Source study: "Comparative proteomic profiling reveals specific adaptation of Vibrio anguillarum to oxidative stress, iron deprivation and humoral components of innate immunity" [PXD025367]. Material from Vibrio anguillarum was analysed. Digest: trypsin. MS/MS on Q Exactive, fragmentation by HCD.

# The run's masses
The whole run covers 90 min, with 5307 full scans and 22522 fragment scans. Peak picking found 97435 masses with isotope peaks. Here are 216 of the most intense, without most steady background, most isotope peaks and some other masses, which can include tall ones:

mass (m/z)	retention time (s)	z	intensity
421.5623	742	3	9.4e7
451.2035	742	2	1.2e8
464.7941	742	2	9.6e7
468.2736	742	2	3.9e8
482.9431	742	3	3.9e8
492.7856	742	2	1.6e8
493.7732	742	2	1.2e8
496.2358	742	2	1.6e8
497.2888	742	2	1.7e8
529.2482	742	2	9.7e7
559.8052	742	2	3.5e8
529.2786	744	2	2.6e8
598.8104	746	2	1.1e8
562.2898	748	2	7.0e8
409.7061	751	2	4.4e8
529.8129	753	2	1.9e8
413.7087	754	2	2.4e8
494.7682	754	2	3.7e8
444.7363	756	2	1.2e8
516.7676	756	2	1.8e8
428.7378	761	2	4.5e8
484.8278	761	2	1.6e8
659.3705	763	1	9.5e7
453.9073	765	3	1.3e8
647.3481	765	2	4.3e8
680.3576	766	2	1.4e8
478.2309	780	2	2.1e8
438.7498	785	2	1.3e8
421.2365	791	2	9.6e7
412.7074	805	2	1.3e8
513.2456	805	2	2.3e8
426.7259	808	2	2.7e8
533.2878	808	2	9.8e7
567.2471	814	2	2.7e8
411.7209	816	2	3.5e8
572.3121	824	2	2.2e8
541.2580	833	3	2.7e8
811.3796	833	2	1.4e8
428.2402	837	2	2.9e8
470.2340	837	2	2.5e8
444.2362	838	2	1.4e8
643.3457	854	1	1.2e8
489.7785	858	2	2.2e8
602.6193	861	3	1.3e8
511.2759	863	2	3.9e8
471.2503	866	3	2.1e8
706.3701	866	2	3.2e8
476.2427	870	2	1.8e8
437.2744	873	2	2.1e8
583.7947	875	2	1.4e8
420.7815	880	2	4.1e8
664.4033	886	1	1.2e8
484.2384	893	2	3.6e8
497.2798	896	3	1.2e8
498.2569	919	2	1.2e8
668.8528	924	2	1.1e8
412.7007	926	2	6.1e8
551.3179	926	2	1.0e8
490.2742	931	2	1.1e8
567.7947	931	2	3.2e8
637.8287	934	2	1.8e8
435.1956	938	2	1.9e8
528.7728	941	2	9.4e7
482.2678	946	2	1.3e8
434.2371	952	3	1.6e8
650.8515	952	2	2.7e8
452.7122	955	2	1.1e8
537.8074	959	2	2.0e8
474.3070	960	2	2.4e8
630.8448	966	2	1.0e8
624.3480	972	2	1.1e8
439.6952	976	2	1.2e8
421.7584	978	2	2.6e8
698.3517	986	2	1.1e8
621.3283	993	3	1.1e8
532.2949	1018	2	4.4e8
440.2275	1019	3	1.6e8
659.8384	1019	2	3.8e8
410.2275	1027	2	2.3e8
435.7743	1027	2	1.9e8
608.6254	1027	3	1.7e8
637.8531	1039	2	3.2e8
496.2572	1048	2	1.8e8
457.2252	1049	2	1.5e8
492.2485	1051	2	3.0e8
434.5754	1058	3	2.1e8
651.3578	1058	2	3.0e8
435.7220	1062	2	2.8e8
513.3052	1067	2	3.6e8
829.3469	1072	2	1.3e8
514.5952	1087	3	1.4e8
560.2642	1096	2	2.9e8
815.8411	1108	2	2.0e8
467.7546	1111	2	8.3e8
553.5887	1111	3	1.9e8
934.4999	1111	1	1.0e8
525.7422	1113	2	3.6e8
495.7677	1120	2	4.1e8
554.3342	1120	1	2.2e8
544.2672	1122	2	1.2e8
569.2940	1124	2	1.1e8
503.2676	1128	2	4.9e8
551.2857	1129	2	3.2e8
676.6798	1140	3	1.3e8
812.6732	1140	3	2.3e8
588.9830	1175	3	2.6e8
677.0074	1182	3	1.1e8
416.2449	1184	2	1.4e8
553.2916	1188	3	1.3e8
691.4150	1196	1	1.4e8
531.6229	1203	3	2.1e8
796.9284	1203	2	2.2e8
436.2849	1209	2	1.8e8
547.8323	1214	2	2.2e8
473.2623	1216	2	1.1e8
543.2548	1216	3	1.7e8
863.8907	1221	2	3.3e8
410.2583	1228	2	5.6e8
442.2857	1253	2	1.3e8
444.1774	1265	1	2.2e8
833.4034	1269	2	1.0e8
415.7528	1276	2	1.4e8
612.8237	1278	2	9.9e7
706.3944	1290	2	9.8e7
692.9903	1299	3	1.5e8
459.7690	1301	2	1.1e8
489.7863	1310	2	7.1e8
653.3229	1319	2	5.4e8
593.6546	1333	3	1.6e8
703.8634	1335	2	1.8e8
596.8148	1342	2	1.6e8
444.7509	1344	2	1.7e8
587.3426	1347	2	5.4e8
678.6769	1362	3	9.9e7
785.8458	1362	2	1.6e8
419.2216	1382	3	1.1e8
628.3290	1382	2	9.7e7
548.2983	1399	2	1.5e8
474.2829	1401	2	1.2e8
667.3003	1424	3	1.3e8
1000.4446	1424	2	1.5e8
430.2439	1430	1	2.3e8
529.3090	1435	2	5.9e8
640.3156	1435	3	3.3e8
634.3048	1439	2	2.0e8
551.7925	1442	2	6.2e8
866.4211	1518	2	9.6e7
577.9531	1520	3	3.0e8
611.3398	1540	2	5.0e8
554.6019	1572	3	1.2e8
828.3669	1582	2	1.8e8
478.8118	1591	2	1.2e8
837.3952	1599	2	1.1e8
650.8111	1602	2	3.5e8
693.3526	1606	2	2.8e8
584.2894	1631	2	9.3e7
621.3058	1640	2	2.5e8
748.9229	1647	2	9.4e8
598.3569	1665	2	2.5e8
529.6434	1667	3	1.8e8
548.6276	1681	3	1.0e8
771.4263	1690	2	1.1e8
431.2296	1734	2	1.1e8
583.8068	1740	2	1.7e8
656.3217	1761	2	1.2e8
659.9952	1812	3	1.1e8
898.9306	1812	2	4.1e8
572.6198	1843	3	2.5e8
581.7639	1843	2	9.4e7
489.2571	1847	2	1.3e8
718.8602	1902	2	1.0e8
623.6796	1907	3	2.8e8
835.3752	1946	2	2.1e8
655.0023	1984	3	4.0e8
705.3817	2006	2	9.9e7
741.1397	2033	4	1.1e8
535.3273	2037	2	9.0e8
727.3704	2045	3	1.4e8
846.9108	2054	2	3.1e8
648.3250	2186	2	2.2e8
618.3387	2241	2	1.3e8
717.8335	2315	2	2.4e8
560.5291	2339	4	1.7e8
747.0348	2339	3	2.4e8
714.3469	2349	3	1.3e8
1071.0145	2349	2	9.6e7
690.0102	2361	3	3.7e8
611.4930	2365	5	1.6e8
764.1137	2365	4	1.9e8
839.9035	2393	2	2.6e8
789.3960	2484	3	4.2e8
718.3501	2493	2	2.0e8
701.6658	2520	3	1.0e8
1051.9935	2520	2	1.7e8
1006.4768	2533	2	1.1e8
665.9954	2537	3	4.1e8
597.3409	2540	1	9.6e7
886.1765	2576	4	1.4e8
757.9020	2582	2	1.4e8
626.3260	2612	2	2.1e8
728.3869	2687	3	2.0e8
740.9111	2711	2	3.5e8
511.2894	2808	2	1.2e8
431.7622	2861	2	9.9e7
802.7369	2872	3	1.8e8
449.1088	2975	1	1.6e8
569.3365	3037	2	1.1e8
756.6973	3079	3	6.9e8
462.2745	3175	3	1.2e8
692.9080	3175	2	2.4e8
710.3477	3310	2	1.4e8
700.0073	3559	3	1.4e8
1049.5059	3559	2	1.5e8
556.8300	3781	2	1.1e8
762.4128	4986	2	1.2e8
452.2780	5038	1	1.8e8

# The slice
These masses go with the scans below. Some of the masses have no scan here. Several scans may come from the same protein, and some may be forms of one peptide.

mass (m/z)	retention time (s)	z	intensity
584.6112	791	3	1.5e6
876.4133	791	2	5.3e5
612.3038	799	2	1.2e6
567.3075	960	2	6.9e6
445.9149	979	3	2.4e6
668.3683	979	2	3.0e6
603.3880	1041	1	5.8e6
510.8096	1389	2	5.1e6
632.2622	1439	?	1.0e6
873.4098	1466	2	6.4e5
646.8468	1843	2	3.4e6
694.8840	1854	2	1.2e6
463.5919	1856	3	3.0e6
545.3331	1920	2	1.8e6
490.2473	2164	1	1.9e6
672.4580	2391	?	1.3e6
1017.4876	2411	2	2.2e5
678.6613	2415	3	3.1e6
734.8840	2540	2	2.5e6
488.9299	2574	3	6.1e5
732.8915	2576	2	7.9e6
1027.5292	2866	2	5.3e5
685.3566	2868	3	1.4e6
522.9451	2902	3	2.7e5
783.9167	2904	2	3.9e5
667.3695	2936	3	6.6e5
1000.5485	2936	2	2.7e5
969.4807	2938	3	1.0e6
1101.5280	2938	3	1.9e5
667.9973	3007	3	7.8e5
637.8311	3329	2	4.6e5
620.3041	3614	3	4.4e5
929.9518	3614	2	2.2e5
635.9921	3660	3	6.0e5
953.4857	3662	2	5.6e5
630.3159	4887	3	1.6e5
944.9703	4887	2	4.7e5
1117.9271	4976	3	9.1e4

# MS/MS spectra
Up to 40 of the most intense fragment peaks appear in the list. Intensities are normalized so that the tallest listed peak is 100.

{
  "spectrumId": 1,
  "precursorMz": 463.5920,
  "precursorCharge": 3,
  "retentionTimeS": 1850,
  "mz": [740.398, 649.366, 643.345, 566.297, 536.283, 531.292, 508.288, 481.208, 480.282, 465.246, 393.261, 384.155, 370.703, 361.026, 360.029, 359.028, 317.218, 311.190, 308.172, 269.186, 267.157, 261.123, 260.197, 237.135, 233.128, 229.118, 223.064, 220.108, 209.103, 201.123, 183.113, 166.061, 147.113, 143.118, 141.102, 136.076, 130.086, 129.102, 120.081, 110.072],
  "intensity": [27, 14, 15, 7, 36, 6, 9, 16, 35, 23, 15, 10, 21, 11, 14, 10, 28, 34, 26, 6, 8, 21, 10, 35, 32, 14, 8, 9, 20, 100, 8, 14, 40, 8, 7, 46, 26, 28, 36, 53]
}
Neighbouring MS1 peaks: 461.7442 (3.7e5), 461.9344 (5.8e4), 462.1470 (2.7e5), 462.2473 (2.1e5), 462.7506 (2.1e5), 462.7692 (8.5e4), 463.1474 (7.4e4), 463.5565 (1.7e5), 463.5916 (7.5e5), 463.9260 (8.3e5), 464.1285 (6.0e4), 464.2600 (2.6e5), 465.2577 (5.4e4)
Fragment assignments: y1 (147.11); y2 (260.20); y3 (317.22); y4 (480.28); y5 (643.35); y6 (740.40); y6^2 (370.70); y9^2 (531.29); b2 (229.12); b4 (465.25); b4^2 (233.13); b5 (536.28); b6 (649.37); y1-H2O (129.10); y1-NH3 (130.09); a2 (201.12); a5 (508.29); int HA (209.10); int VH (237.14); int PY (261.12); int VHA (308.17); int YYG (384.16); int PYYG (481.21); Imm-H (110.07); Imm-Y (136.08)
Best match: DLVHAIPYYGIK
How sure: secure, 99%
Source protein: Aconitate hydratase B (acnB, A0A191W1M5)

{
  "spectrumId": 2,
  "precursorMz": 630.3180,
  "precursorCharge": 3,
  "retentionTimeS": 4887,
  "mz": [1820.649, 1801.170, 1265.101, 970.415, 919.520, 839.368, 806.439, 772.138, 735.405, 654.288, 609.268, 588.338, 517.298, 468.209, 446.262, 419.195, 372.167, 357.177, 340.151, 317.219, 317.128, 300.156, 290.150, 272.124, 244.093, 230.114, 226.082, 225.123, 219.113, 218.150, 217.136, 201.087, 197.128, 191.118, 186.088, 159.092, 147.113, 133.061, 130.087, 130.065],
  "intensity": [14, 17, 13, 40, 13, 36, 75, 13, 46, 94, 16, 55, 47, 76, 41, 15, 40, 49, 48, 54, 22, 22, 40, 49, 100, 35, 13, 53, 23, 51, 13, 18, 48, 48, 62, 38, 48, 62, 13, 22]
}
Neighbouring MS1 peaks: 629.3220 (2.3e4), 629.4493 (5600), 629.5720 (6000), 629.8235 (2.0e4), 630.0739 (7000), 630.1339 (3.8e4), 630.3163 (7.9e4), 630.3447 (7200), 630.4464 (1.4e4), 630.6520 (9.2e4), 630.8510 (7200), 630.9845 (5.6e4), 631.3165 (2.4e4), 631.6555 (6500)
Fragment assignments: y1 (147.11); y2 (218.15); y3 (317.22); y4 (446.26); y5 (517.30); y6 (588.34); y7 (735.41); y8 (806.44); y9 (919.52); b2 (225.12); b3 (340.15); b4 (468.21); b5 (654.29); b7 (839.37); b8 (970.42); y1-NH3 (130.09); a2 (197.13); int GQ (186.09); int AF-CO (191.12); int AE (201.09); int AF (219.11); int DQ (244.09); int AAE (272.12); int AFA (290.15); int AEV (300.16); int GQM (317.13); int LDQ (357.18); int QWG (372.17); int FAAE (419.20); Imm-W (159.09)
Best match: (pyro)-QLDQWGQMLAFAAEVAK
How sure: secure, 99%
Source protein: ATP synthase subunit delta (atpH, A0A191W7K5)

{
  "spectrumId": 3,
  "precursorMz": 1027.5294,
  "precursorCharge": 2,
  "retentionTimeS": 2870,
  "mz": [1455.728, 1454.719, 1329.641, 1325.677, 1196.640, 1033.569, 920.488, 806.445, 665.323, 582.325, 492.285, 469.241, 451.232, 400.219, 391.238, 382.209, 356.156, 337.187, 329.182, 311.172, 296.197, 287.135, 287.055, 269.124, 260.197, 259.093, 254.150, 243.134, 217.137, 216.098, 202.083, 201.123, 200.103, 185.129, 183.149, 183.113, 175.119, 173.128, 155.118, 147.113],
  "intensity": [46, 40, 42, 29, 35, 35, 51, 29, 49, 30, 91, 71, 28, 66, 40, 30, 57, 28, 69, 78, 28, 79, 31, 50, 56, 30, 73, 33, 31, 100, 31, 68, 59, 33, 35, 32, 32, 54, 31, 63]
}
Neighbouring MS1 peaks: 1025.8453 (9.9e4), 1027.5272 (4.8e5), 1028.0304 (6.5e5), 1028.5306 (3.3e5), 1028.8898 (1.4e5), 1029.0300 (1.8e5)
Fragment assignments: y1 (147.11); y2 (260.20); y3 (391.24); y4 (492.29); y7 (806.45); y8 (920.49); y9 (1033.57); y10 (1196.64); y11 (1325.68); y12 (1454.72); b2 (201.12); b3 (329.18); b4 (400.22); b2-H2O (183.11); b3-H2O (311.17); b4-H2O (382.21); b5-H2O (469.24); b6-H2O (582.33); a2 (173.13); int QA (200.10); int NS (202.08); int SQ (216.10); int IE (243.13); int EE (259.09); int SQA-H2O (269.12); int SQA (287.14); y12 iso1 (1455.73)
Best match: LSQASIEEYLNSNITMLK
How sure: secure, 99%
Source protein: Aconitate hydratase B (acnB, A0A191W1M5)

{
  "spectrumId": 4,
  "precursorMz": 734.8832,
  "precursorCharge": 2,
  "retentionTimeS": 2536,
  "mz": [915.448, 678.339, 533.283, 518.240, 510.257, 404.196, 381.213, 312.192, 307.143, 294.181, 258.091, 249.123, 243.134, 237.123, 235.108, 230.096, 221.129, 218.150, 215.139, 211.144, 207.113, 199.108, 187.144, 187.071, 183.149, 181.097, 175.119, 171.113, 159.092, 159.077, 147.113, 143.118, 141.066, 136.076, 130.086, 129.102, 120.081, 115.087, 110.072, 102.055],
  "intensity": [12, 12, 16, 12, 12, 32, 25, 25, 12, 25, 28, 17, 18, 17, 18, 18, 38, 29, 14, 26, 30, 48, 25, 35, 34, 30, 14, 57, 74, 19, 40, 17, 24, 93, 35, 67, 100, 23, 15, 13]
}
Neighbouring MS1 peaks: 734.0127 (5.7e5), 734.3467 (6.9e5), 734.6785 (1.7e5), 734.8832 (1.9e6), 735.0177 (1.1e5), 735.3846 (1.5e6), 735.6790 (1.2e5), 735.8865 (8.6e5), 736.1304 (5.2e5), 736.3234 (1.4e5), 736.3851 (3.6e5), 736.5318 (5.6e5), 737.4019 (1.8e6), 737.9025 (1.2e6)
Fragment assignments: y1 (147.11); y2 (218.15); y3 (381.21); y4 (510.26); y7 (915.45); y11^2 (678.34); b2 (211.14); b3 (312.19); y1-H2O (129.10); y1-NH3 (130.09); b3-H2O (294.18); a2 (183.15); Imm-E (102.06); Imm-Y (136.08)
Best match: IPTLEEYLEYAK
How sure: secure, 99%
Source protein: Aconitate hydratase B (acnB, A0A191W1M5)

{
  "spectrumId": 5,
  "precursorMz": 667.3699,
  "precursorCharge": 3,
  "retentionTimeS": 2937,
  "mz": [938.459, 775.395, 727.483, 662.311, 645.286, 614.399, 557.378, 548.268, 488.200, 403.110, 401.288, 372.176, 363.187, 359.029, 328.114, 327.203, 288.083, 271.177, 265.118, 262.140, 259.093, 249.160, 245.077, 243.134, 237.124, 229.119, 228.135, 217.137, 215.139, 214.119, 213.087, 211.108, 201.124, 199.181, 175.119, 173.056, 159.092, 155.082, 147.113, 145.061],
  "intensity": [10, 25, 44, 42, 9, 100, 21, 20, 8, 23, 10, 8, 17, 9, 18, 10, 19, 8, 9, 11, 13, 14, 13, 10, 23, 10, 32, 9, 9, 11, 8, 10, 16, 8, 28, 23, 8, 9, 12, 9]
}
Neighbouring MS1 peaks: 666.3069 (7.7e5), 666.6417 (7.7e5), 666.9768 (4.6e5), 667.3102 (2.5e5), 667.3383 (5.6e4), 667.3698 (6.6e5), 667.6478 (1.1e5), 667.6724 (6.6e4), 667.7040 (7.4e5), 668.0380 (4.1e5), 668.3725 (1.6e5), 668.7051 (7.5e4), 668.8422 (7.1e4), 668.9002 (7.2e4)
Fragment assignments: y1 (175.12); y3 (401.29); y5 (557.38); y6 (614.40); y7 (727.48); b2 (228.14); y2-NH3 (271.18); b2-NH3 (211.11); int GGV (214.12); int LGGV (327.20)
Best match: VQLNC(cam)SIDETLLGGVIIR
How sure: probable, 90%
Source protein: ATP synthase subunit delta (atpH, A0A191W7K5)
Likely interfering peptide: DGDDIEELATYINGQTDK, 3+, precursor 666.31. Ions: y1 (147.11); b2 (173.06); y2 (262.14); b3 (288.08); y3 (363.19); b4 (403.11); y5 (548.27); y6 (662.31); y7 (775.40); y8 (938.46)

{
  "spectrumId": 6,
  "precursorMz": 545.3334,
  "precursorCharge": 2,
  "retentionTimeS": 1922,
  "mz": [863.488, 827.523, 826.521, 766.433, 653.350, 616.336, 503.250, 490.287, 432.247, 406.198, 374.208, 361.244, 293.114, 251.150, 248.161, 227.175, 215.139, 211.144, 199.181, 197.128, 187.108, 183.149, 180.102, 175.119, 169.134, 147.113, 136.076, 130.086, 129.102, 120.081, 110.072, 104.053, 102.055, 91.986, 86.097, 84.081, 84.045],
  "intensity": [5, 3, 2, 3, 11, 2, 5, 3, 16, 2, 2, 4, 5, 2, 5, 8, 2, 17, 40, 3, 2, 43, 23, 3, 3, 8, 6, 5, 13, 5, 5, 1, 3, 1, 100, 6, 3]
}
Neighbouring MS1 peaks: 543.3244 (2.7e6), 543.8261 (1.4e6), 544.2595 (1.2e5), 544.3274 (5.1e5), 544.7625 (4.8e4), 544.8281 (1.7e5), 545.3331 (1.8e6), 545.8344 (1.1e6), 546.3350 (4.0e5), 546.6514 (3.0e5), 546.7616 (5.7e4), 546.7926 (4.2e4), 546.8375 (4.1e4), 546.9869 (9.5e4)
Fragment assignments: y1 (147.11); y2 (248.16); y3 (361.24); y4 (490.29); y5 (653.35); y6 (766.43); y7 (863.49); y7^2 (432.25); b2 (227.18); y1-H2O (129.10); y1-NH3 (130.09); a2 (199.18); int LP-CO (183.15); int LT-H2O (197.13); int LP (211.14); int LT (215.14); int YE (293.11); int PIY (374.21); int IYE (406.20); int PIYE (503.25); int PIYEL (616.34); Imm-E-H2O (84.05); Imm-K-NH3 (84.08); Imm-L/I (86.10); Imm-E (102.06); Imm-Y (136.08)
Best match: ILPIYELTK
How sure: secure, 99%
Source protein: Beta family protein (EAY07_08800, A0A1Y0NYR3)

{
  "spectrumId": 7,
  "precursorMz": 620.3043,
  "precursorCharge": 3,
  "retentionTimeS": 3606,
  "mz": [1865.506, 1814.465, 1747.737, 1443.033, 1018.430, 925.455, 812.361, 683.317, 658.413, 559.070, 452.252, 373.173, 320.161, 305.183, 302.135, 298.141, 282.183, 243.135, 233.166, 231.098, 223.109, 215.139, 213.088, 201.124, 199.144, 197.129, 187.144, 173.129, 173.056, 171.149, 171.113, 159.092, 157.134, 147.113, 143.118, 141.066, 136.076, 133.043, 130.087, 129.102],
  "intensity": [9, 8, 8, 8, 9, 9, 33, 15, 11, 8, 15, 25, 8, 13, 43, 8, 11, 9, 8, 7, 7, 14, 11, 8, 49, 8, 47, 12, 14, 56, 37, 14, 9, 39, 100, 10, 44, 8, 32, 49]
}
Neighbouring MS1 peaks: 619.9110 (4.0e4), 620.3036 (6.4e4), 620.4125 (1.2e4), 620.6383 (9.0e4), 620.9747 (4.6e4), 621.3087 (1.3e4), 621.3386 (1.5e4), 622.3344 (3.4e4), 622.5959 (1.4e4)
Fragment assignments: y1 (147.11); y3 (305.18); y4 (452.25); y6 (683.32); y7 (812.36); y8 (925.46); b2 (171.11); b4 (373.17); y1-H2O (129.10); y1-NH3 (130.09); a2 (143.12); int VSD (302.14); Imm-C(cam) (133.04)
Best match: AVSDVVDTFLEAC(cam)FGTK
How sure: secure, 99%
Source protein: Beta family protein (EAY07_08800, A0A1Y0NYR3)

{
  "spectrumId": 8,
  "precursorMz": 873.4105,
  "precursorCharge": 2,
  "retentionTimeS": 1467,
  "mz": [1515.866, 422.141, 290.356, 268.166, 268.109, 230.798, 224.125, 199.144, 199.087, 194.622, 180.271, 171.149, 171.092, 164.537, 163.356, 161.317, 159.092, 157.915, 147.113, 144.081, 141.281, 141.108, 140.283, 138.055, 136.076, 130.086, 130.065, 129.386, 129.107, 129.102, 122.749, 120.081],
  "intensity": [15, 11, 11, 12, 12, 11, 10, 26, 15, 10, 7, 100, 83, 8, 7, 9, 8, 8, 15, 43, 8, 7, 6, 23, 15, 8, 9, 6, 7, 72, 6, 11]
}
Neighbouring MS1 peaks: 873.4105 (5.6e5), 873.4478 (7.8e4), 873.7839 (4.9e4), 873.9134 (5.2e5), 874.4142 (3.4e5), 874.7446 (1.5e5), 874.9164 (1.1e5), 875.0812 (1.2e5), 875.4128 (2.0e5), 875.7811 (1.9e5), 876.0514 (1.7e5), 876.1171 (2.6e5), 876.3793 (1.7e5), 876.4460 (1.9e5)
Fragment assignments: nothing assigned
Best match: unidentified

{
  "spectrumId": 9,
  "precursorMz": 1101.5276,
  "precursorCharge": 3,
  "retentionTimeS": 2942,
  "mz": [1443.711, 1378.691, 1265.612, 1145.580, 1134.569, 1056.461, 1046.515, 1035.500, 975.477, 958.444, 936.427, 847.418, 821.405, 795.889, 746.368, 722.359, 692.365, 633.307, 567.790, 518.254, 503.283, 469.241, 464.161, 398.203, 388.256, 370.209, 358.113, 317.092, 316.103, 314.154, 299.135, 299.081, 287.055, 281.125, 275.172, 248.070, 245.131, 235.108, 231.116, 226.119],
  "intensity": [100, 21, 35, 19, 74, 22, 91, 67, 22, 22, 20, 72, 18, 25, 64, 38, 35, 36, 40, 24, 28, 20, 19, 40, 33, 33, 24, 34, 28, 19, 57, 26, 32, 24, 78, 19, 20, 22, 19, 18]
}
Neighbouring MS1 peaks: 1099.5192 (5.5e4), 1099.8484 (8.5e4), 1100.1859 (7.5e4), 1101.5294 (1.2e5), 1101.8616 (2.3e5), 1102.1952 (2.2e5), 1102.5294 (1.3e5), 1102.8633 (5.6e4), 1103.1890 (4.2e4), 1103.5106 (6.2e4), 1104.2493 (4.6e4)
Fragment assignments: y3 (275.17); y4 (388.26); y5 (503.28); y8 (746.37); y9 (847.42); y10 (975.48); y11 (1046.52); y12 (1145.58); y15 (1443.71); y15^2 (722.36); y16^2 (795.89); b2 (235.11); b6 (692.37); b7 (821.41); b8 (936.43); b9 (1035.50); b9^2 (518.25); b10 (1134.57); b10^2 (567.79); b11 (1265.61); b11^2 (633.31); b12 (1378.69); y10-NH3 (958.44); int VM (231.12); int ML (245.13); int C(cam)S (248.07); int PSN-H2O (281.13); int PSN (299.14); int PSNV (398.20); int PSNVA (469.24)
Best match: SFTDKIEDVVMLC(cam)SSFPSNVAQTGGEDIAGK
How sure: secure, 99%
Source protein: Beta family protein (EAY07_08800, A0A1Y0NYR3)

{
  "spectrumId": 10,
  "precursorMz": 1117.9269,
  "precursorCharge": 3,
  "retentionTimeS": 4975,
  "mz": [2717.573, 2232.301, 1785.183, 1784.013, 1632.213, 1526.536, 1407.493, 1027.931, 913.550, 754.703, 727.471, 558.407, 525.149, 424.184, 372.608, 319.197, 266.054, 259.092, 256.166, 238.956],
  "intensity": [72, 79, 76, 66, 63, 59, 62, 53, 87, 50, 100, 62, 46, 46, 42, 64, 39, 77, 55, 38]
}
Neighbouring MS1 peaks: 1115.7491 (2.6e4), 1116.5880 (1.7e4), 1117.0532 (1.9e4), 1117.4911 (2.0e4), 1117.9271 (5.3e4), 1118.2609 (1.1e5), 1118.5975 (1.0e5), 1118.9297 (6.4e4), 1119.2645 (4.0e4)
Fragment assignments: y3 (319.20); y7 (727.47); y8 (913.55); b3 (256.17)
Best match: AALQVGGVADLDDDLVEEVTSLVEWPVVLTAK
How sure: uncertain, 60%
Source protein: Glycine--tRNA ligase beta subunit (glyS, A0A191W0F8), if the peptide is right

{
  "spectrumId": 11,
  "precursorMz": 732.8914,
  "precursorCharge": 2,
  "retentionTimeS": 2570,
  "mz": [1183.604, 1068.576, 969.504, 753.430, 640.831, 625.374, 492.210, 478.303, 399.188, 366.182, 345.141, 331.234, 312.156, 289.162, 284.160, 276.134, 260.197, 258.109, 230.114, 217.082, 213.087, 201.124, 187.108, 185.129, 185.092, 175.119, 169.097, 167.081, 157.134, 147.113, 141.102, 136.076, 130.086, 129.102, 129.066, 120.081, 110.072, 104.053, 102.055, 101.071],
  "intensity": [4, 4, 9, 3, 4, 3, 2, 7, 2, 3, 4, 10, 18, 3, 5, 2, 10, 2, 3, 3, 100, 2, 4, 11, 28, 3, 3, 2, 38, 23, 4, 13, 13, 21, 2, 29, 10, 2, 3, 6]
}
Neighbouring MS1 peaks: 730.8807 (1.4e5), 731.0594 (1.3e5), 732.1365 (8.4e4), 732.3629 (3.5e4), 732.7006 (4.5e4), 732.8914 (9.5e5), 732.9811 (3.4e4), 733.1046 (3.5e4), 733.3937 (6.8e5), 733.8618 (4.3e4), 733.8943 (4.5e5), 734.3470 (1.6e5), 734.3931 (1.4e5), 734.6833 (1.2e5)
Fragment assignments: y1 (147.11); y2 (260.20); y3 (331.23); y4 (478.30); y5 (625.37); y6 (753.43); y8 (969.50); y9 (1068.58); y10 (1183.60); y11^2 (640.83); b2 (185.13); y1-H2O (129.10); y1-NH3 (130.09); a2 (157.13); int PDV (312.16); int SEQ (345.14); int FFA (366.18); int PDVS (399.19); int SEQF (492.21); Imm-Q (101.07); Imm-E (102.06); Imm-F (120.08)
Best match: ALPDVSEQFFALK
How sure: secure, 99%
Source protein: ATP synthase subunit delta (atpH, A0A191W7K5)

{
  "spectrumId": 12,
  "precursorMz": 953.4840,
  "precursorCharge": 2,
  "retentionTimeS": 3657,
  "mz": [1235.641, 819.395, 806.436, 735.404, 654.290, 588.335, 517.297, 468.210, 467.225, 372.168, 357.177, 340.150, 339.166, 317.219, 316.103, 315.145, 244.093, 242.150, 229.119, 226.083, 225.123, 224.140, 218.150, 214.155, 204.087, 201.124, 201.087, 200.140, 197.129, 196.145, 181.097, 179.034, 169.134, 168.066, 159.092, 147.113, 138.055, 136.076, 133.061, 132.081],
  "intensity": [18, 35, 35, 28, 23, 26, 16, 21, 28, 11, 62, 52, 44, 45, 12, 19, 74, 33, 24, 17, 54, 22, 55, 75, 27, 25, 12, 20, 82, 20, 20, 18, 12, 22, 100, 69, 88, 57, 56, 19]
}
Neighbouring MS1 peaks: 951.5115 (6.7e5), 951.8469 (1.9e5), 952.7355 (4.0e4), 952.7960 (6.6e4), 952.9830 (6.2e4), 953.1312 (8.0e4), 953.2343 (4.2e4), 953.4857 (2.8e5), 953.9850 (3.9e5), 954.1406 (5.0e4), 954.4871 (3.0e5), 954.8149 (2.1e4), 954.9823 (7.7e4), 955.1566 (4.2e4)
Relative to scan 2, this peptide measures about 17.02 Da heavier. Recurring here: that scan's y1, y2, y3, y5, y6, y7 and y8. Moved by the same mass: that scan's b2 to 242.15, b3 to 357.18.
Fragment assignments: y1 (147.11); y2 (218.15); y3 (317.22); y5 (517.30); y6 (588.34); y7 (735.40); y8 (806.44); y12 (1235.64); b2 (242.15); b3 (357.18); y2-H2O (200.14); y2-NH3 (201.12); b2-H2O (224.14); b2-NH3 (225.12); b3-H2O (339.17); b3-NH3 (340.15); b4-H2O (467.23); b4-NH3 (468.21); b5-NH3 (654.29); a2 (214.16); int AE (201.09); int LD (229.12); int DQ (244.09); int QW (315.15); int QWG (372.17); Imm-W (159.09)
Best match: QLDQWGQMLAFAAEVAK
How sure: secure, 99%
Source protein: ATP synthase subunit delta (atpH, A0A191W7K5)

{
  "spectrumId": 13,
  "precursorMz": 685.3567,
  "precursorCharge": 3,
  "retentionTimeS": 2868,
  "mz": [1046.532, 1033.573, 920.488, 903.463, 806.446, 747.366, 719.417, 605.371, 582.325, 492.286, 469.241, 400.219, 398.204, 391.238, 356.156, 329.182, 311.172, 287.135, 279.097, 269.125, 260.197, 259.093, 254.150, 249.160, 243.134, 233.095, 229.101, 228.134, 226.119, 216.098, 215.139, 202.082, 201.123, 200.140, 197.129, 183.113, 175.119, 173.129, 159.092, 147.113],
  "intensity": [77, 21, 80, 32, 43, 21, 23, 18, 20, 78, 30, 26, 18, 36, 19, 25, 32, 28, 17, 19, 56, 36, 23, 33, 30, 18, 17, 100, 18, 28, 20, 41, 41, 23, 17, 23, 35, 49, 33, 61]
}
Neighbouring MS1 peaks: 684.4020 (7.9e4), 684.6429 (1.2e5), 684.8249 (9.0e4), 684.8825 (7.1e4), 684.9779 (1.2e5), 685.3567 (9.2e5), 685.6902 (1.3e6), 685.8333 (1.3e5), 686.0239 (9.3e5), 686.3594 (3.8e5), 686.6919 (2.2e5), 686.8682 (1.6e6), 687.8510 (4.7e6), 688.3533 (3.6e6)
The same neutral mass as scan 3, at another charge and at about the same time. The peaks in common include that scan's b4, y1, y2, y3, y4, y7, y8 and y9.
Fragment assignments: y1 (147.11); y2 (260.20); y3 (391.24); y4 (492.29); y5 (605.37); y6 (719.42); y7 (806.45); y8 (920.49); y9 (1033.57); b2 (201.12); b3 (329.18); b4 (400.22); y8-NH3 (903.46); b2-H2O (183.11); b3-H2O (311.17); b5-H2O (469.24); b6-H2O (582.33); a2 (173.13); int IT-H2O (197.13); int LN-CO (200.14); int NS (202.08); int IT (215.14); int SQ (216.10); int LN (228.13); int TM (233.10); int IE (243.13); int EE (259.09); int SQA-H2O (269.13); int SQA (287.14)
Best match: LSQASIEEYLNSNITMLK
How sure: secure, 99%
Source protein: Aconitate hydratase B (acnB, A0A191W1M5)

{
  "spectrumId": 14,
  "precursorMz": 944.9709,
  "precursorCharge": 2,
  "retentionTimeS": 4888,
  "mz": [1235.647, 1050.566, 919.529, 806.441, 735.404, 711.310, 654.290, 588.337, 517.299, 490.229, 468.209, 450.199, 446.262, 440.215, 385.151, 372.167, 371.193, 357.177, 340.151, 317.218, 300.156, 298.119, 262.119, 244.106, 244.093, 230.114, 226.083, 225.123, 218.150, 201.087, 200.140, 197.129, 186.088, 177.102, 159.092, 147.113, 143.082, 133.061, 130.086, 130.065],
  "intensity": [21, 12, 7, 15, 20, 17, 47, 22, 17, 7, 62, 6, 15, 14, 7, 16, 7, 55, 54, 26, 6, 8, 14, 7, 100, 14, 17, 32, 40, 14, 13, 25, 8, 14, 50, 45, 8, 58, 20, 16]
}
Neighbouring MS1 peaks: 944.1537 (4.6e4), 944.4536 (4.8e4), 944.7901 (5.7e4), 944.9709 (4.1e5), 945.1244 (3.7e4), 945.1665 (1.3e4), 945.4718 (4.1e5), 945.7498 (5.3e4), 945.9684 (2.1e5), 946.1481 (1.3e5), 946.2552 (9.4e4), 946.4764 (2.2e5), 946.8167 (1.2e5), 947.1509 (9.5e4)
The same neutral mass as scan 2, in a different charge state and at about the same time. Recurring here: scan 2's y2, y3, y4, y5, y6, y7, y8 and y9.
Fragment assignments: y1 (147.11); y2 (218.15); y3 (317.22); y4 (446.26); y5 (517.30); y6 (588.34); y7 (735.40); y8 (806.44); y9 (919.53); y10 (1050.57); y12 (1235.65); b2 (225.12); b3 (340.15); b4 (468.21); b5 (654.29); b6 (711.31); y1-NH3 (130.09); y2-H2O (200.14); b4-H2O (450.20); a2 (197.13); a4 (440.22); int AA (143.08); int GQ (186.09); int AE (201.09); int DQ (244.09); int WG (244.11); int AEV (300.16); int LDQ (357.18); int AAEV (371.19); int QWG (372.17); Imm-W (159.09)
Best match: (pyro)-QLDQWGQMLAFAAEVAK
How sure: secure, 99%
Source protein: ATP synthase subunit delta (atpH, A0A191W7K5)

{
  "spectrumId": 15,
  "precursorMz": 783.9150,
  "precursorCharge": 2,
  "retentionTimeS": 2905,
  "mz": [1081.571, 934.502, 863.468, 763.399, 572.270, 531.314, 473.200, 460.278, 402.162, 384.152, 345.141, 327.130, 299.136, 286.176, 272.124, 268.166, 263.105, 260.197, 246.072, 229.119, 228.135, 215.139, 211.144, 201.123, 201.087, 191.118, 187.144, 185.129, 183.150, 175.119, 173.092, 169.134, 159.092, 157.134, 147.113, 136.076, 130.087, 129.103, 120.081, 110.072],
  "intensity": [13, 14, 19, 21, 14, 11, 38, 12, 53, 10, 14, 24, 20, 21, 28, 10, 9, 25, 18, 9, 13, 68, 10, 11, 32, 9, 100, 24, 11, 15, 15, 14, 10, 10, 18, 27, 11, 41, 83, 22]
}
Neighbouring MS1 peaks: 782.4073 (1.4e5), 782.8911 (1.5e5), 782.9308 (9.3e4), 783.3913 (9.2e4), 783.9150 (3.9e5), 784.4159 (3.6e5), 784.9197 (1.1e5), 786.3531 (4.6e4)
Fragment assignments: y1 (147.11); y2 (260.20); y4 (460.28); y5 (531.31); y8 (863.47); y9 (934.50); y10 (1081.57); b2 (215.14); b3 (286.18); y1-H2O (129.10); y1-NH3 (130.09); b3-H2O (268.17); a2 (187.14); int LA-CO (157.13); int AE-CO (173.09); int LA (185.13); int AE (201.09); int AEA (272.12); Imm-F (120.08)
Best match: TLAEAFAANFAAELK
How sure: secure, 99%
Source protein: Glycine--tRNA ligase beta subunit (glyS, A0A191W0F8)

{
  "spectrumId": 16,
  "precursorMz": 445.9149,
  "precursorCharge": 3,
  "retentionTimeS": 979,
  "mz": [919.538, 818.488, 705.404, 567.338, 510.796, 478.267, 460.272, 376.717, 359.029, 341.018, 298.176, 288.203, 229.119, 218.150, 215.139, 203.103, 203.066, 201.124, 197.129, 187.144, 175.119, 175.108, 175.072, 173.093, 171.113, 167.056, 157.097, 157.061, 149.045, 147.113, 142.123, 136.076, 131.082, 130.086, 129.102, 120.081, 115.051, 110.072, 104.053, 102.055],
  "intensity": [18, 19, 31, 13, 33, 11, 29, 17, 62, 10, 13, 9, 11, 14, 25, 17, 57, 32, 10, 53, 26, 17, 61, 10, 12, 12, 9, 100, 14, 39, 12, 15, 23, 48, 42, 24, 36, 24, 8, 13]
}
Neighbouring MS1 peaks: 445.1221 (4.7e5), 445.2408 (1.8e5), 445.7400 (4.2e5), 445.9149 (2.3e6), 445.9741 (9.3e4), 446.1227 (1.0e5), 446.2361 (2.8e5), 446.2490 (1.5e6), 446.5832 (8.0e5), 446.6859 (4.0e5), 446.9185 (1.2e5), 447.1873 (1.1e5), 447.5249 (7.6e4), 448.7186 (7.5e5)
Fragment assignments: y1 (147.11); y2 (218.15); y4 (478.27); y6 (705.40); y7 (818.49); y8 (919.54); y8^2 (460.27); y9^2 (510.80); y10^2 (567.34); b2 (203.07); y1-H2O (129.10); y1-NH3 (130.09); y2-NH3 (201.12); a2 (175.07); int TT-CO (175.11); int LT-CO (187.14); int LT-H2O (197.13); int TT (203.10); int LT (215.14); int DL (229.12); Imm-Y (136.08)
Best match: SDLTTIARPYAK
How sure: secure, 99%
Source protein: ATP synthase subunit delta (atpH, A0A191W7K5)

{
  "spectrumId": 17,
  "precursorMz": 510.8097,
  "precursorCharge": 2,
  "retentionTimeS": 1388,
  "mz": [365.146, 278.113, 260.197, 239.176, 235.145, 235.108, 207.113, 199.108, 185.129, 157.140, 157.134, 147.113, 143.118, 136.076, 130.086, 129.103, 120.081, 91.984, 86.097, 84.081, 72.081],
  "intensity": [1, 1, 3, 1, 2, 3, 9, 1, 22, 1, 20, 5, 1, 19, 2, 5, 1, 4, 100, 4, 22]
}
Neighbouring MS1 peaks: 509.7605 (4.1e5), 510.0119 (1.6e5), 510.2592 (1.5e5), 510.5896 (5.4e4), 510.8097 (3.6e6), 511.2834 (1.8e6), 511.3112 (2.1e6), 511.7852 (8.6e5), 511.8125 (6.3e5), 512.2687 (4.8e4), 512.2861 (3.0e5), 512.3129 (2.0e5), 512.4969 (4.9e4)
Fragment assignments: nothing assigned
Best match: unknown

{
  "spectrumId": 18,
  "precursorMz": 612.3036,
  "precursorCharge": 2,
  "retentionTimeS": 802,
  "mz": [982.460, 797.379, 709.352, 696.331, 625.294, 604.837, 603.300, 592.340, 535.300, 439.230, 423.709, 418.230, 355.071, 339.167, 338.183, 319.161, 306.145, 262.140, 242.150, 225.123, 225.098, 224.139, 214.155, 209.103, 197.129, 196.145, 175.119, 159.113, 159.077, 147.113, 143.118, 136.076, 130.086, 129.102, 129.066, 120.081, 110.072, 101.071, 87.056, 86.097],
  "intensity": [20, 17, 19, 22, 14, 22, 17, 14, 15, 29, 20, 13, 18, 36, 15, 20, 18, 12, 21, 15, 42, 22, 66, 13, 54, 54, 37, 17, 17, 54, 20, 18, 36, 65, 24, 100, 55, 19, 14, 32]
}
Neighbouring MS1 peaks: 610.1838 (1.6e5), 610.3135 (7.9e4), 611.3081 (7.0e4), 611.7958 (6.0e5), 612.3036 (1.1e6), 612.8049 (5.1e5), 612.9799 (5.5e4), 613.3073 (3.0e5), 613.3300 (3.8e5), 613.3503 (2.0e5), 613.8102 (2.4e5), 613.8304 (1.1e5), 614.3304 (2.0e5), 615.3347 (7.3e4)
Fragment assignments: y1 (175.12); y2 (338.18); y3 (439.23); y5 (625.29); y6 (696.33); y7 (797.38); y9 (982.46); b2 (242.15); b2-H2O (224.14); b2-NH3 (225.12); b3-NH3 (339.17); a1 (101.07); a2 (214.16); precursor-H2O^2 (603.30); Imm-L/I (86.10); Imm-N (87.06); Imm-Y (136.08)
Best match: QINATAADTYR
How sure: secure, 99%
Source protein: Aconitate hydratase B (acnB, A0A191W1M5)

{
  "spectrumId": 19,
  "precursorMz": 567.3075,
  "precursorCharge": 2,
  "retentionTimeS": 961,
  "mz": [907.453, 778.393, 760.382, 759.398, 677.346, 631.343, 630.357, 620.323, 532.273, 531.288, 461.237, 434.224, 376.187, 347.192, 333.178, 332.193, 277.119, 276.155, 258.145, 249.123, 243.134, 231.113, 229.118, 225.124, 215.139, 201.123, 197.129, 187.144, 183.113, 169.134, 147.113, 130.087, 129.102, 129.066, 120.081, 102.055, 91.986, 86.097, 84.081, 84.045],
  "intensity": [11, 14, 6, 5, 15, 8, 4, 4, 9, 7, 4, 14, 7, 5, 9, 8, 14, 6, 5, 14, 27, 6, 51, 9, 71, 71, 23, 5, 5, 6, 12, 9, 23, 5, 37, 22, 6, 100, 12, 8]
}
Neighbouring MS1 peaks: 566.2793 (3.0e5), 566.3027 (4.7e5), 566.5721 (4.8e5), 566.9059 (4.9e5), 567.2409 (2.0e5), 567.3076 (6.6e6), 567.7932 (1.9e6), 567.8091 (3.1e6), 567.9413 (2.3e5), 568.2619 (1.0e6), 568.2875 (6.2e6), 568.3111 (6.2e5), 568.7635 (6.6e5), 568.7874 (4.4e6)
Fragment assignments: y1 (147.11); y2 (276.16); y3 (347.19); y4 (434.22); y6 (620.32); y7 (677.35); y8 (778.39); b2 (243.13); y1-H2O (129.10); y1-NH3 (130.09); y2-H2O (258.15); y8-H2O (760.38); b2-H2O (225.12); a1 (102.06); a2 (215.14); Imm-E-H2O (84.05); Imm-K-NH3 (84.08); Imm-L/I (86.10)
Best match: ELLTGSVSAEK
How sure: secure, 99%
Source protein: ATP synthase subunit delta (atpH, A0A191W7K5)
Likely interfering peptide: VEFEVAQGQK, 2+, precursor 567.79. Ions: b2 (229.12); y3 (332.19); b3 (376.19); y5 (531.29); y6 (630.36); y7 (759.40)

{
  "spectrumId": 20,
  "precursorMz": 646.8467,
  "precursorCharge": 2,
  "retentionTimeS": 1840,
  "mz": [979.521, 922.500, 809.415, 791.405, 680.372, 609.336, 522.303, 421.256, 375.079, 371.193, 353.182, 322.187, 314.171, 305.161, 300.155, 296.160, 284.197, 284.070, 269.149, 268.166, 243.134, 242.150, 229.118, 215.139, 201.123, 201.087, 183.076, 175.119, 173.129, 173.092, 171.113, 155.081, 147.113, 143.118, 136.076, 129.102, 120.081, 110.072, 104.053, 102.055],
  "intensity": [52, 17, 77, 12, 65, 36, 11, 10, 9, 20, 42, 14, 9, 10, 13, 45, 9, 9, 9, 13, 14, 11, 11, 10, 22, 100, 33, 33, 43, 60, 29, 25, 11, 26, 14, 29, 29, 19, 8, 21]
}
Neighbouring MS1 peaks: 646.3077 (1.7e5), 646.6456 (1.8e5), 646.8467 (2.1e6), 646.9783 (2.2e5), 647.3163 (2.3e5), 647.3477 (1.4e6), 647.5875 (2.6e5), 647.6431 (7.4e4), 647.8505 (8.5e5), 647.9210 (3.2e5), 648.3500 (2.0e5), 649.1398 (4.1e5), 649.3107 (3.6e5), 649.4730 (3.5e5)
Fragment assignments: y1 (175.12); y2 (322.19); y3 (421.26); y4 (522.30); y5 (609.34); y6 (680.37); y7 (809.42); y8 (922.50); y9 (979.52); b2 (201.09); b3 (314.17); b4 (371.19); y2-NH3 (305.16); y7-H2O (791.41); b2-H2O (183.08); b3-H2O (296.16); b4-H2O (353.18); a1 (102.06); a2 (173.09); int LG-CO (143.12); int LG (171.11); int TV-CO (173.13); int TV (201.12); int LE-CO (215.14); int ALG (242.15); int LE (243.13); int LGL (284.20); int GLE (300.16); Imm-F (120.08)
Best match: EALGLEASTVFR
How sure: secure, 99%
Source protein: Aconitate hydratase B (acnB, A0A191W1M5)

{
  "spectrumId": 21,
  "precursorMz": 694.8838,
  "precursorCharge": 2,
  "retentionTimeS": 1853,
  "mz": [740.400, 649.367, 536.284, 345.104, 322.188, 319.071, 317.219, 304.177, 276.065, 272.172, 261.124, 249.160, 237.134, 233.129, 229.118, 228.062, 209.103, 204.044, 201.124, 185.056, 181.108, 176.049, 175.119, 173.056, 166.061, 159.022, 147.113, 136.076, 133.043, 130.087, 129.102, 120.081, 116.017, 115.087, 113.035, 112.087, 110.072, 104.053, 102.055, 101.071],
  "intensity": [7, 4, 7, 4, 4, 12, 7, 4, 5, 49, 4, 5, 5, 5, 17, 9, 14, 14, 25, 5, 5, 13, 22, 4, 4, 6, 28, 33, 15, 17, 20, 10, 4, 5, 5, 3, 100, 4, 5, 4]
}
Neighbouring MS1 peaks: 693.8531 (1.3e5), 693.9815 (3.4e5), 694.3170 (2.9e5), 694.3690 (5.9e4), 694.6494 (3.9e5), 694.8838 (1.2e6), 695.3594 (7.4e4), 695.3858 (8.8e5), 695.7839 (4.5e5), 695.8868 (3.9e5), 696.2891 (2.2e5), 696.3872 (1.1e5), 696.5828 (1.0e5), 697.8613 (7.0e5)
The same neutral mass as scan 1, at another charge and at about the same time. Recurring here: that scan's b2, b5, b6, y1, y3 and y6.
Fragment assignments: y1 (147.11); y3 (317.22); y6 (740.40); b2 (229.12); b5 (536.28); b6 (649.37); y1-H2O (129.10); y1-NH3 (130.09); a2 (201.12); int HA-CO (181.11); int HA (209.10); int PY-CO (233.13); int VH (237.13); int PY (261.12); int HAI (322.19); Imm-H (110.07); Imm-Y (136.08)
Best match: DLVHAIPYYGIK
How sure: probable, 90%
Source protein: Aconitate hydratase B (acnB, A0A191W1M5)

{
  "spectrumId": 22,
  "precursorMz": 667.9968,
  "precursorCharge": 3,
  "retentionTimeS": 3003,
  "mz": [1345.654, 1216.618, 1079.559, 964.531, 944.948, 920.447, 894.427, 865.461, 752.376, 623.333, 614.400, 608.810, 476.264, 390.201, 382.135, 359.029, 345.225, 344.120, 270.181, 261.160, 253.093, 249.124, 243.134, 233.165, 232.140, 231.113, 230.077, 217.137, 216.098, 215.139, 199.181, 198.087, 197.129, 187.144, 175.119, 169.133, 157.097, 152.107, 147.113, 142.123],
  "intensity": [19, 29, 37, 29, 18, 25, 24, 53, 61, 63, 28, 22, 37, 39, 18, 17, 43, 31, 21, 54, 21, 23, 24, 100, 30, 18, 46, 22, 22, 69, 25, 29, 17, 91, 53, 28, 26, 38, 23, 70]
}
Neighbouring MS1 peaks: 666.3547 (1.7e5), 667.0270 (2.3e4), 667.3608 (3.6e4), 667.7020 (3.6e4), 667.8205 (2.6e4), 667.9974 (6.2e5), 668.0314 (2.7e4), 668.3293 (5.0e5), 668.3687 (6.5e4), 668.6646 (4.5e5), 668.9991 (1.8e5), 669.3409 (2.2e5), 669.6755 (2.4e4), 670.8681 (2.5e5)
Fragment assignments: y1 (175.12); y2 (232.14); y3 (345.23); y4 (476.26); y5 (623.33); y6 (752.38); y7 (865.46); y8 (964.53); y9 (1079.56); y10 (1216.62); y10^2 (608.81); y11 (1345.65); y15^2 (894.43); y16^2 (944.95); b2 (215.14); b2-H2O (197.13); a2 (187.14); int TN-H2O (198.09); int TN (216.10); int ND (230.08); int IE (243.13); int HD (253.09); int NDN (344.12); int EHD (382.14); int IEF (390.20)
Best match: LTNDNVEHDVIEFMLGR
How sure: secure, 99%
Source protein: Glycine--tRNA ligase beta subunit (glyS, A0A191W0F8)

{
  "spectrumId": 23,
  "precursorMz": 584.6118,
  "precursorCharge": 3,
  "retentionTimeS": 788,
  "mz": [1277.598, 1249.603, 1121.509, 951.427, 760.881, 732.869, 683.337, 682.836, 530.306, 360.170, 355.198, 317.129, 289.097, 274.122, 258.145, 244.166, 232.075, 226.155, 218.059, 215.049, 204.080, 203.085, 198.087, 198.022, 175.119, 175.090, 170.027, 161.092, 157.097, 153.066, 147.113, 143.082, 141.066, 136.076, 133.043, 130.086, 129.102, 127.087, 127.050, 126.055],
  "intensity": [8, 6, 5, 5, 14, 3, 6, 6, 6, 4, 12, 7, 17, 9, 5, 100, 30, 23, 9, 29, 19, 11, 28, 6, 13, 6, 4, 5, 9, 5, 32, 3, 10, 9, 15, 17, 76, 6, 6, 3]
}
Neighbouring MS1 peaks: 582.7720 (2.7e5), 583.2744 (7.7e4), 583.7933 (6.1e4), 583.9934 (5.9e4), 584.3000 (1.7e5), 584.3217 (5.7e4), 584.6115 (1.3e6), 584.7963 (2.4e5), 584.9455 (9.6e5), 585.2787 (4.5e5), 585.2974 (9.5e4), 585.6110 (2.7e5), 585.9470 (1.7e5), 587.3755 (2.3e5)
Fragment assignments: y1 (147.11); y2 (244.17); y8 (951.43); y12^2 (682.84); y14^2 (760.88); b2 (232.08); b3 (289.10); y1-H2O (129.10); y1-NH3 (130.09); y2-H2O (226.16); y3-H2O (355.20); a2 (204.08); int GV (157.10); int C(cam)G (218.06); int GVT (258.15); int C(cam)GV (317.13); Imm-C(cam) (133.04); Imm-Y (136.08); y12^2 iso1 (683.34)
Best match: AC(cam)GVTGVRPGTYC(cam)EPK
How sure: probable, 90%
Source protein: Aconitate hydratase B (acnB, A0A191W1M5)

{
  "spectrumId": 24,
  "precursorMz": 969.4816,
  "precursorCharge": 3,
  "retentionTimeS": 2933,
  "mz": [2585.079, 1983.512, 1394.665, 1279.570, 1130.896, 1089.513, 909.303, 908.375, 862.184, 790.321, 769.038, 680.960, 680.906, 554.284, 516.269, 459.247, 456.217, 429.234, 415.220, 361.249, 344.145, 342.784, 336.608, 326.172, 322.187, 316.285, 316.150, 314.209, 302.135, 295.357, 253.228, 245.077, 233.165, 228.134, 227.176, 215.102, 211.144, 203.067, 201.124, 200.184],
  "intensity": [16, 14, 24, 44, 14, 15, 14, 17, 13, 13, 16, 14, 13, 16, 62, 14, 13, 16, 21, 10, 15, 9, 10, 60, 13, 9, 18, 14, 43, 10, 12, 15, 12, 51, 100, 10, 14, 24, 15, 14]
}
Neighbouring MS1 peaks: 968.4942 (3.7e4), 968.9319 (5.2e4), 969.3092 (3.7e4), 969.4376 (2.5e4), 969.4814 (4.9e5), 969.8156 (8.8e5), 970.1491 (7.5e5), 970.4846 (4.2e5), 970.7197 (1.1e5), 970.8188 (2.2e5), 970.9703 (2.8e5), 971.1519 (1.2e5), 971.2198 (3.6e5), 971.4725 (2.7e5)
Fragment assignments: y2 (322.19); y3 (459.25); y4 (516.27); y11 (1279.57); b2 (227.18); b3 (314.21); b4 (429.23); int SDV (302.14); int LSD (316.15); int PID (326.17); int DEV (344.15); int LSDV (415.22); int PIDEV (554.28)
Best match: LLSDVQGTPIDEVFIGSC(cam)MTNIGHFR
How sure: probable, 90%
Source protein: Aconitate hydratase B (acnB, A0A191W1M5)

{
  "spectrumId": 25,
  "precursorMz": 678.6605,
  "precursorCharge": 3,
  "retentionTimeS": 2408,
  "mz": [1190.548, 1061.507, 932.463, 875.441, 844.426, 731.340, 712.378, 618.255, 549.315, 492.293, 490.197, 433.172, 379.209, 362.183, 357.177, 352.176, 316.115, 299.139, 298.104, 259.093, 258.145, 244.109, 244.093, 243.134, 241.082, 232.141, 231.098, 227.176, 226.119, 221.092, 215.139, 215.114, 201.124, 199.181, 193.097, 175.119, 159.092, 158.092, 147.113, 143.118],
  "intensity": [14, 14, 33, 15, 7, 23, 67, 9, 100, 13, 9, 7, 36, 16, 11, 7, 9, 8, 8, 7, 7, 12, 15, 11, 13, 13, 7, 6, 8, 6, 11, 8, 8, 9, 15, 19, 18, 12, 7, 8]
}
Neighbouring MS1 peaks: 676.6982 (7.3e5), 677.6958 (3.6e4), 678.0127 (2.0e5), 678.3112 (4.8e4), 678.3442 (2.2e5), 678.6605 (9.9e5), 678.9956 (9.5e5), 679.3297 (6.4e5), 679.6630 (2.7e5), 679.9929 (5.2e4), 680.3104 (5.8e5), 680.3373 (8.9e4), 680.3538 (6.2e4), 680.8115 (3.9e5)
Fragment assignments: y1 (175.12); y2 (232.14); y3 (379.21); y4 (492.29); y5 (549.32); y6 (712.38); y7 (875.44); y8 (932.46); y9 (1061.51); y10 (1190.55); b4 (490.20); b5 (618.26); b6 (731.34); b7 (844.43); y1-NH3 (158.09); y2-NH3 (215.11); y3-NH3 (362.18); int GY-CO (193.10); int LI-CO (199.18); int IE-CO (215.14); int GY (221.09); int LI (227.18); int EE-CO (231.10); int EE-H2O (241.08); int IE (243.13); int DQ (244.09); int EE (259.09); int EEG-H2O (298.10); int EEG (316.12); int DQL (357.18)
Best match: MDKDQLIEEGYYGIFGR
How sure: secure, 99%
Source protein: Aconitate hydratase B (acnB, A0A191W1M5)

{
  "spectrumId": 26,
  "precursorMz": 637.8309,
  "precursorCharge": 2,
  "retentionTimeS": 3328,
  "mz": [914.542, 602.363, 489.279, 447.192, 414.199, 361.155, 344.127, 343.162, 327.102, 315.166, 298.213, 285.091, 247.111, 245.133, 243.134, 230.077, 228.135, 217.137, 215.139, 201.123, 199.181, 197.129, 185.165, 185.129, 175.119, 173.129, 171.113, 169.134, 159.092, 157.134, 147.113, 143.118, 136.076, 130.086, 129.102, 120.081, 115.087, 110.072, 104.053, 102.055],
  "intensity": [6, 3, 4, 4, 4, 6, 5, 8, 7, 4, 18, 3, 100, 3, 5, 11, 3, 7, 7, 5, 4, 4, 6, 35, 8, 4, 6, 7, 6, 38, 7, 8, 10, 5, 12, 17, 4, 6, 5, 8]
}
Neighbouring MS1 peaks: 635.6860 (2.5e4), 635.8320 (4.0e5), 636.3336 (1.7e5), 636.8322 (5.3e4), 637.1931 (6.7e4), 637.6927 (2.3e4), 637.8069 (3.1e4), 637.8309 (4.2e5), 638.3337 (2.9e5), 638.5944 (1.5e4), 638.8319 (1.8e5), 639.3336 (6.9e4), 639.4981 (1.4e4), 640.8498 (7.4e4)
Fragment assignments: nothing assigned
Best match: no confident match

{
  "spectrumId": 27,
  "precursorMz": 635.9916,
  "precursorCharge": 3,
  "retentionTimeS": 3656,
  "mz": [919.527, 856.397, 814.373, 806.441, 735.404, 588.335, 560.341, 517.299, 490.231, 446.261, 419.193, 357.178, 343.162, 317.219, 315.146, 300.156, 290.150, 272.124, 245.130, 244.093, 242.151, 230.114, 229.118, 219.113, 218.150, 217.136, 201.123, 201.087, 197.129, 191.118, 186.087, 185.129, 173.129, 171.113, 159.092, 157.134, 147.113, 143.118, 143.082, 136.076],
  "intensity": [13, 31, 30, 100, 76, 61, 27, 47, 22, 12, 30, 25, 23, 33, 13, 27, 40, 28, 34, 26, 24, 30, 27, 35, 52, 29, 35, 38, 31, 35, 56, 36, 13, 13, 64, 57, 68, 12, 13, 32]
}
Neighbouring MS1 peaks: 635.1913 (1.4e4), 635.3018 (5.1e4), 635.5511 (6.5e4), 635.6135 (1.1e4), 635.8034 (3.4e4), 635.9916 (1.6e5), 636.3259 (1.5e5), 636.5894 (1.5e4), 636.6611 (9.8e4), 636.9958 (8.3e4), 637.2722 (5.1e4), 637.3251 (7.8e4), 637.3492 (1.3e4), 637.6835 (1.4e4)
The same neutral mass as scan 12, in a different charge state and at about the same time. Recurring here: scan 12's b3, y1, y2, y3, y5, y6, y7 and y8.
Fragment assignments: y1 (147.11); y2 (218.15); y3 (317.22); y4 (446.26); y5 (517.30); y6 (588.34); y7 (735.40); y8 (806.44); y9 (919.53); b2 (242.15); b3 (357.18); b7 (856.40); y2-NH3 (201.12); int AA (143.08); int VA-CO (143.12); int LA-CO (157.13); int VA (171.11); int LA (185.13); int GQ (186.09); int AF-CO (191.12); int AE (201.09); int ML-CO (217.14); int AF (219.11); int LD (229.12); int DQ (244.09); int ML (245.13); int AAE (272.12); int AFA (290.15); int AEV (300.16); int QW (315.15); int FAAE (419.19); Imm-W (159.09)
Best match: QLDQWGQMLAFAAEVAK
How sure: secure, 99%
Source protein: ATP synthase subunit delta (atpH, A0A191W7K5)

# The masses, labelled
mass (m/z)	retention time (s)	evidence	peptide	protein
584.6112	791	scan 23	AC(cam)GVTGVRPGTYC(cam)EPK	acnB
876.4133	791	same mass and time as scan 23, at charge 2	AC(cam)GVTGVRPGTYC(cam)EPK	acnB
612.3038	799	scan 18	QINATAADTYR	acnB
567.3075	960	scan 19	ELLTGSVSAEK	atpH
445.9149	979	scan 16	SDLTTIARPYAK	atpH
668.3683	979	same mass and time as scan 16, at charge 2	SDLTTIARPYAK	atpH
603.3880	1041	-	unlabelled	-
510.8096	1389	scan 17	unlabelled	-
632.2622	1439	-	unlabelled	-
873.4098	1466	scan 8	unlabelled	-
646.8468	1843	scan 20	EALGLEASTVFR	acnB
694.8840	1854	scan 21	DLVHAIPYYGIK	acnB
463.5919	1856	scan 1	DLVHAIPYYGIK	acnB
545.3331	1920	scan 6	ILPIYELTK	Beta family protein (A0A1Y0NYR3)
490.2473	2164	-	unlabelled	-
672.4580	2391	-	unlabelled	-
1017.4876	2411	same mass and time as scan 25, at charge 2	MDKDQLIEEGYYGIFGR	acnB
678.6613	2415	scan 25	MDKDQLIEEGYYGIFGR	acnB
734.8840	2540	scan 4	IPTLEEYLEYAK	acnB
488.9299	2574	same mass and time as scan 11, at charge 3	ALPDVSEQFFALK	atpH
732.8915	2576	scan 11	ALPDVSEQFFALK	atpH
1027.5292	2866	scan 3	LSQASIEEYLNSNITMLK	acnB
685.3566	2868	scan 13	LSQASIEEYLNSNITMLK	acnB
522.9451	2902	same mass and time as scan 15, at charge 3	TLAEAFAANFAAELK	glyS
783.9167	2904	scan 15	TLAEAFAANFAAELK	glyS
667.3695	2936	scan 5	VQLNC(cam)SIDETLLGGVIIR	atpH
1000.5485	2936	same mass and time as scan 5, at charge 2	VQLNC(cam)SIDETLLGGVIIR	atpH
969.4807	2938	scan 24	LLSDVQGTPIDEVFIGSC(cam)MTNIGHFR	acnB
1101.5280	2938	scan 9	SFTDKIEDVVMLC(cam)SSFPSNVAQTGGEDIAGK	Beta family protein (A0A1Y0NYR3)
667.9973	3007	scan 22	LTNDNVEHDVIEFMLGR	glyS
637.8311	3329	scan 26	unlabelled	-
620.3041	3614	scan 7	AVSDVVDTFLEAC(cam)FGTK	Beta family protein (A0A1Y0NYR3)
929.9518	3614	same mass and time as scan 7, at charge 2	AVSDVVDTFLEAC(cam)FGTK	Beta family protein (A0A1Y0NYR3)
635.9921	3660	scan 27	QLDQWGQMLAFAAEVAK	atpH
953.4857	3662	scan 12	QLDQWGQMLAFAAEVAK	atpH
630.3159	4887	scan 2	(pyro)-QLDQWGQMLAFAAEVAK	atpH
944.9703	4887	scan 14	(pyro)-QLDQWGQMLAFAAEVAK	atpH
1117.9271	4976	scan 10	AALQVGGVADLDDDLVEEVTSLVEWPVVLTAK (uncertain)	glyS, if the peptide is right

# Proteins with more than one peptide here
- Scans 1, 3, 4, 13, 18, 20, 21, 23, 24 and 25: 8 peptides of Aconitate hydratase B (acnB, A0A191W1M5). These scans cover residues 359-370, 392-407, 548-559, 611-628, 693-718, 743-759 and 820-842 of its 865 residues.
- Scans 2, 5, 11, 12, 14, 16, 19 and 27: 5 peptides of ATP synthase subunit delta (atpH, A0A191W7K5). These scans cover residues 2-13, 24-40, 46-56, 88-100 and 137-154 of its 177 residues.
- Scans 6, 7 and 9: 3 peptides of Beta family protein (EAY07_08800, A0A1Y0NYR3). These scans cover residues 31-39 and 182-229 of its 357 residues.
- Scans 15 and 22: 2 peptides of Glycine--tRNA ligase beta subunit (glyS, A0A191W0F8). These scans cover residues 21-35 and 518-534 of its 693 residues. Scan 10 may belong here too.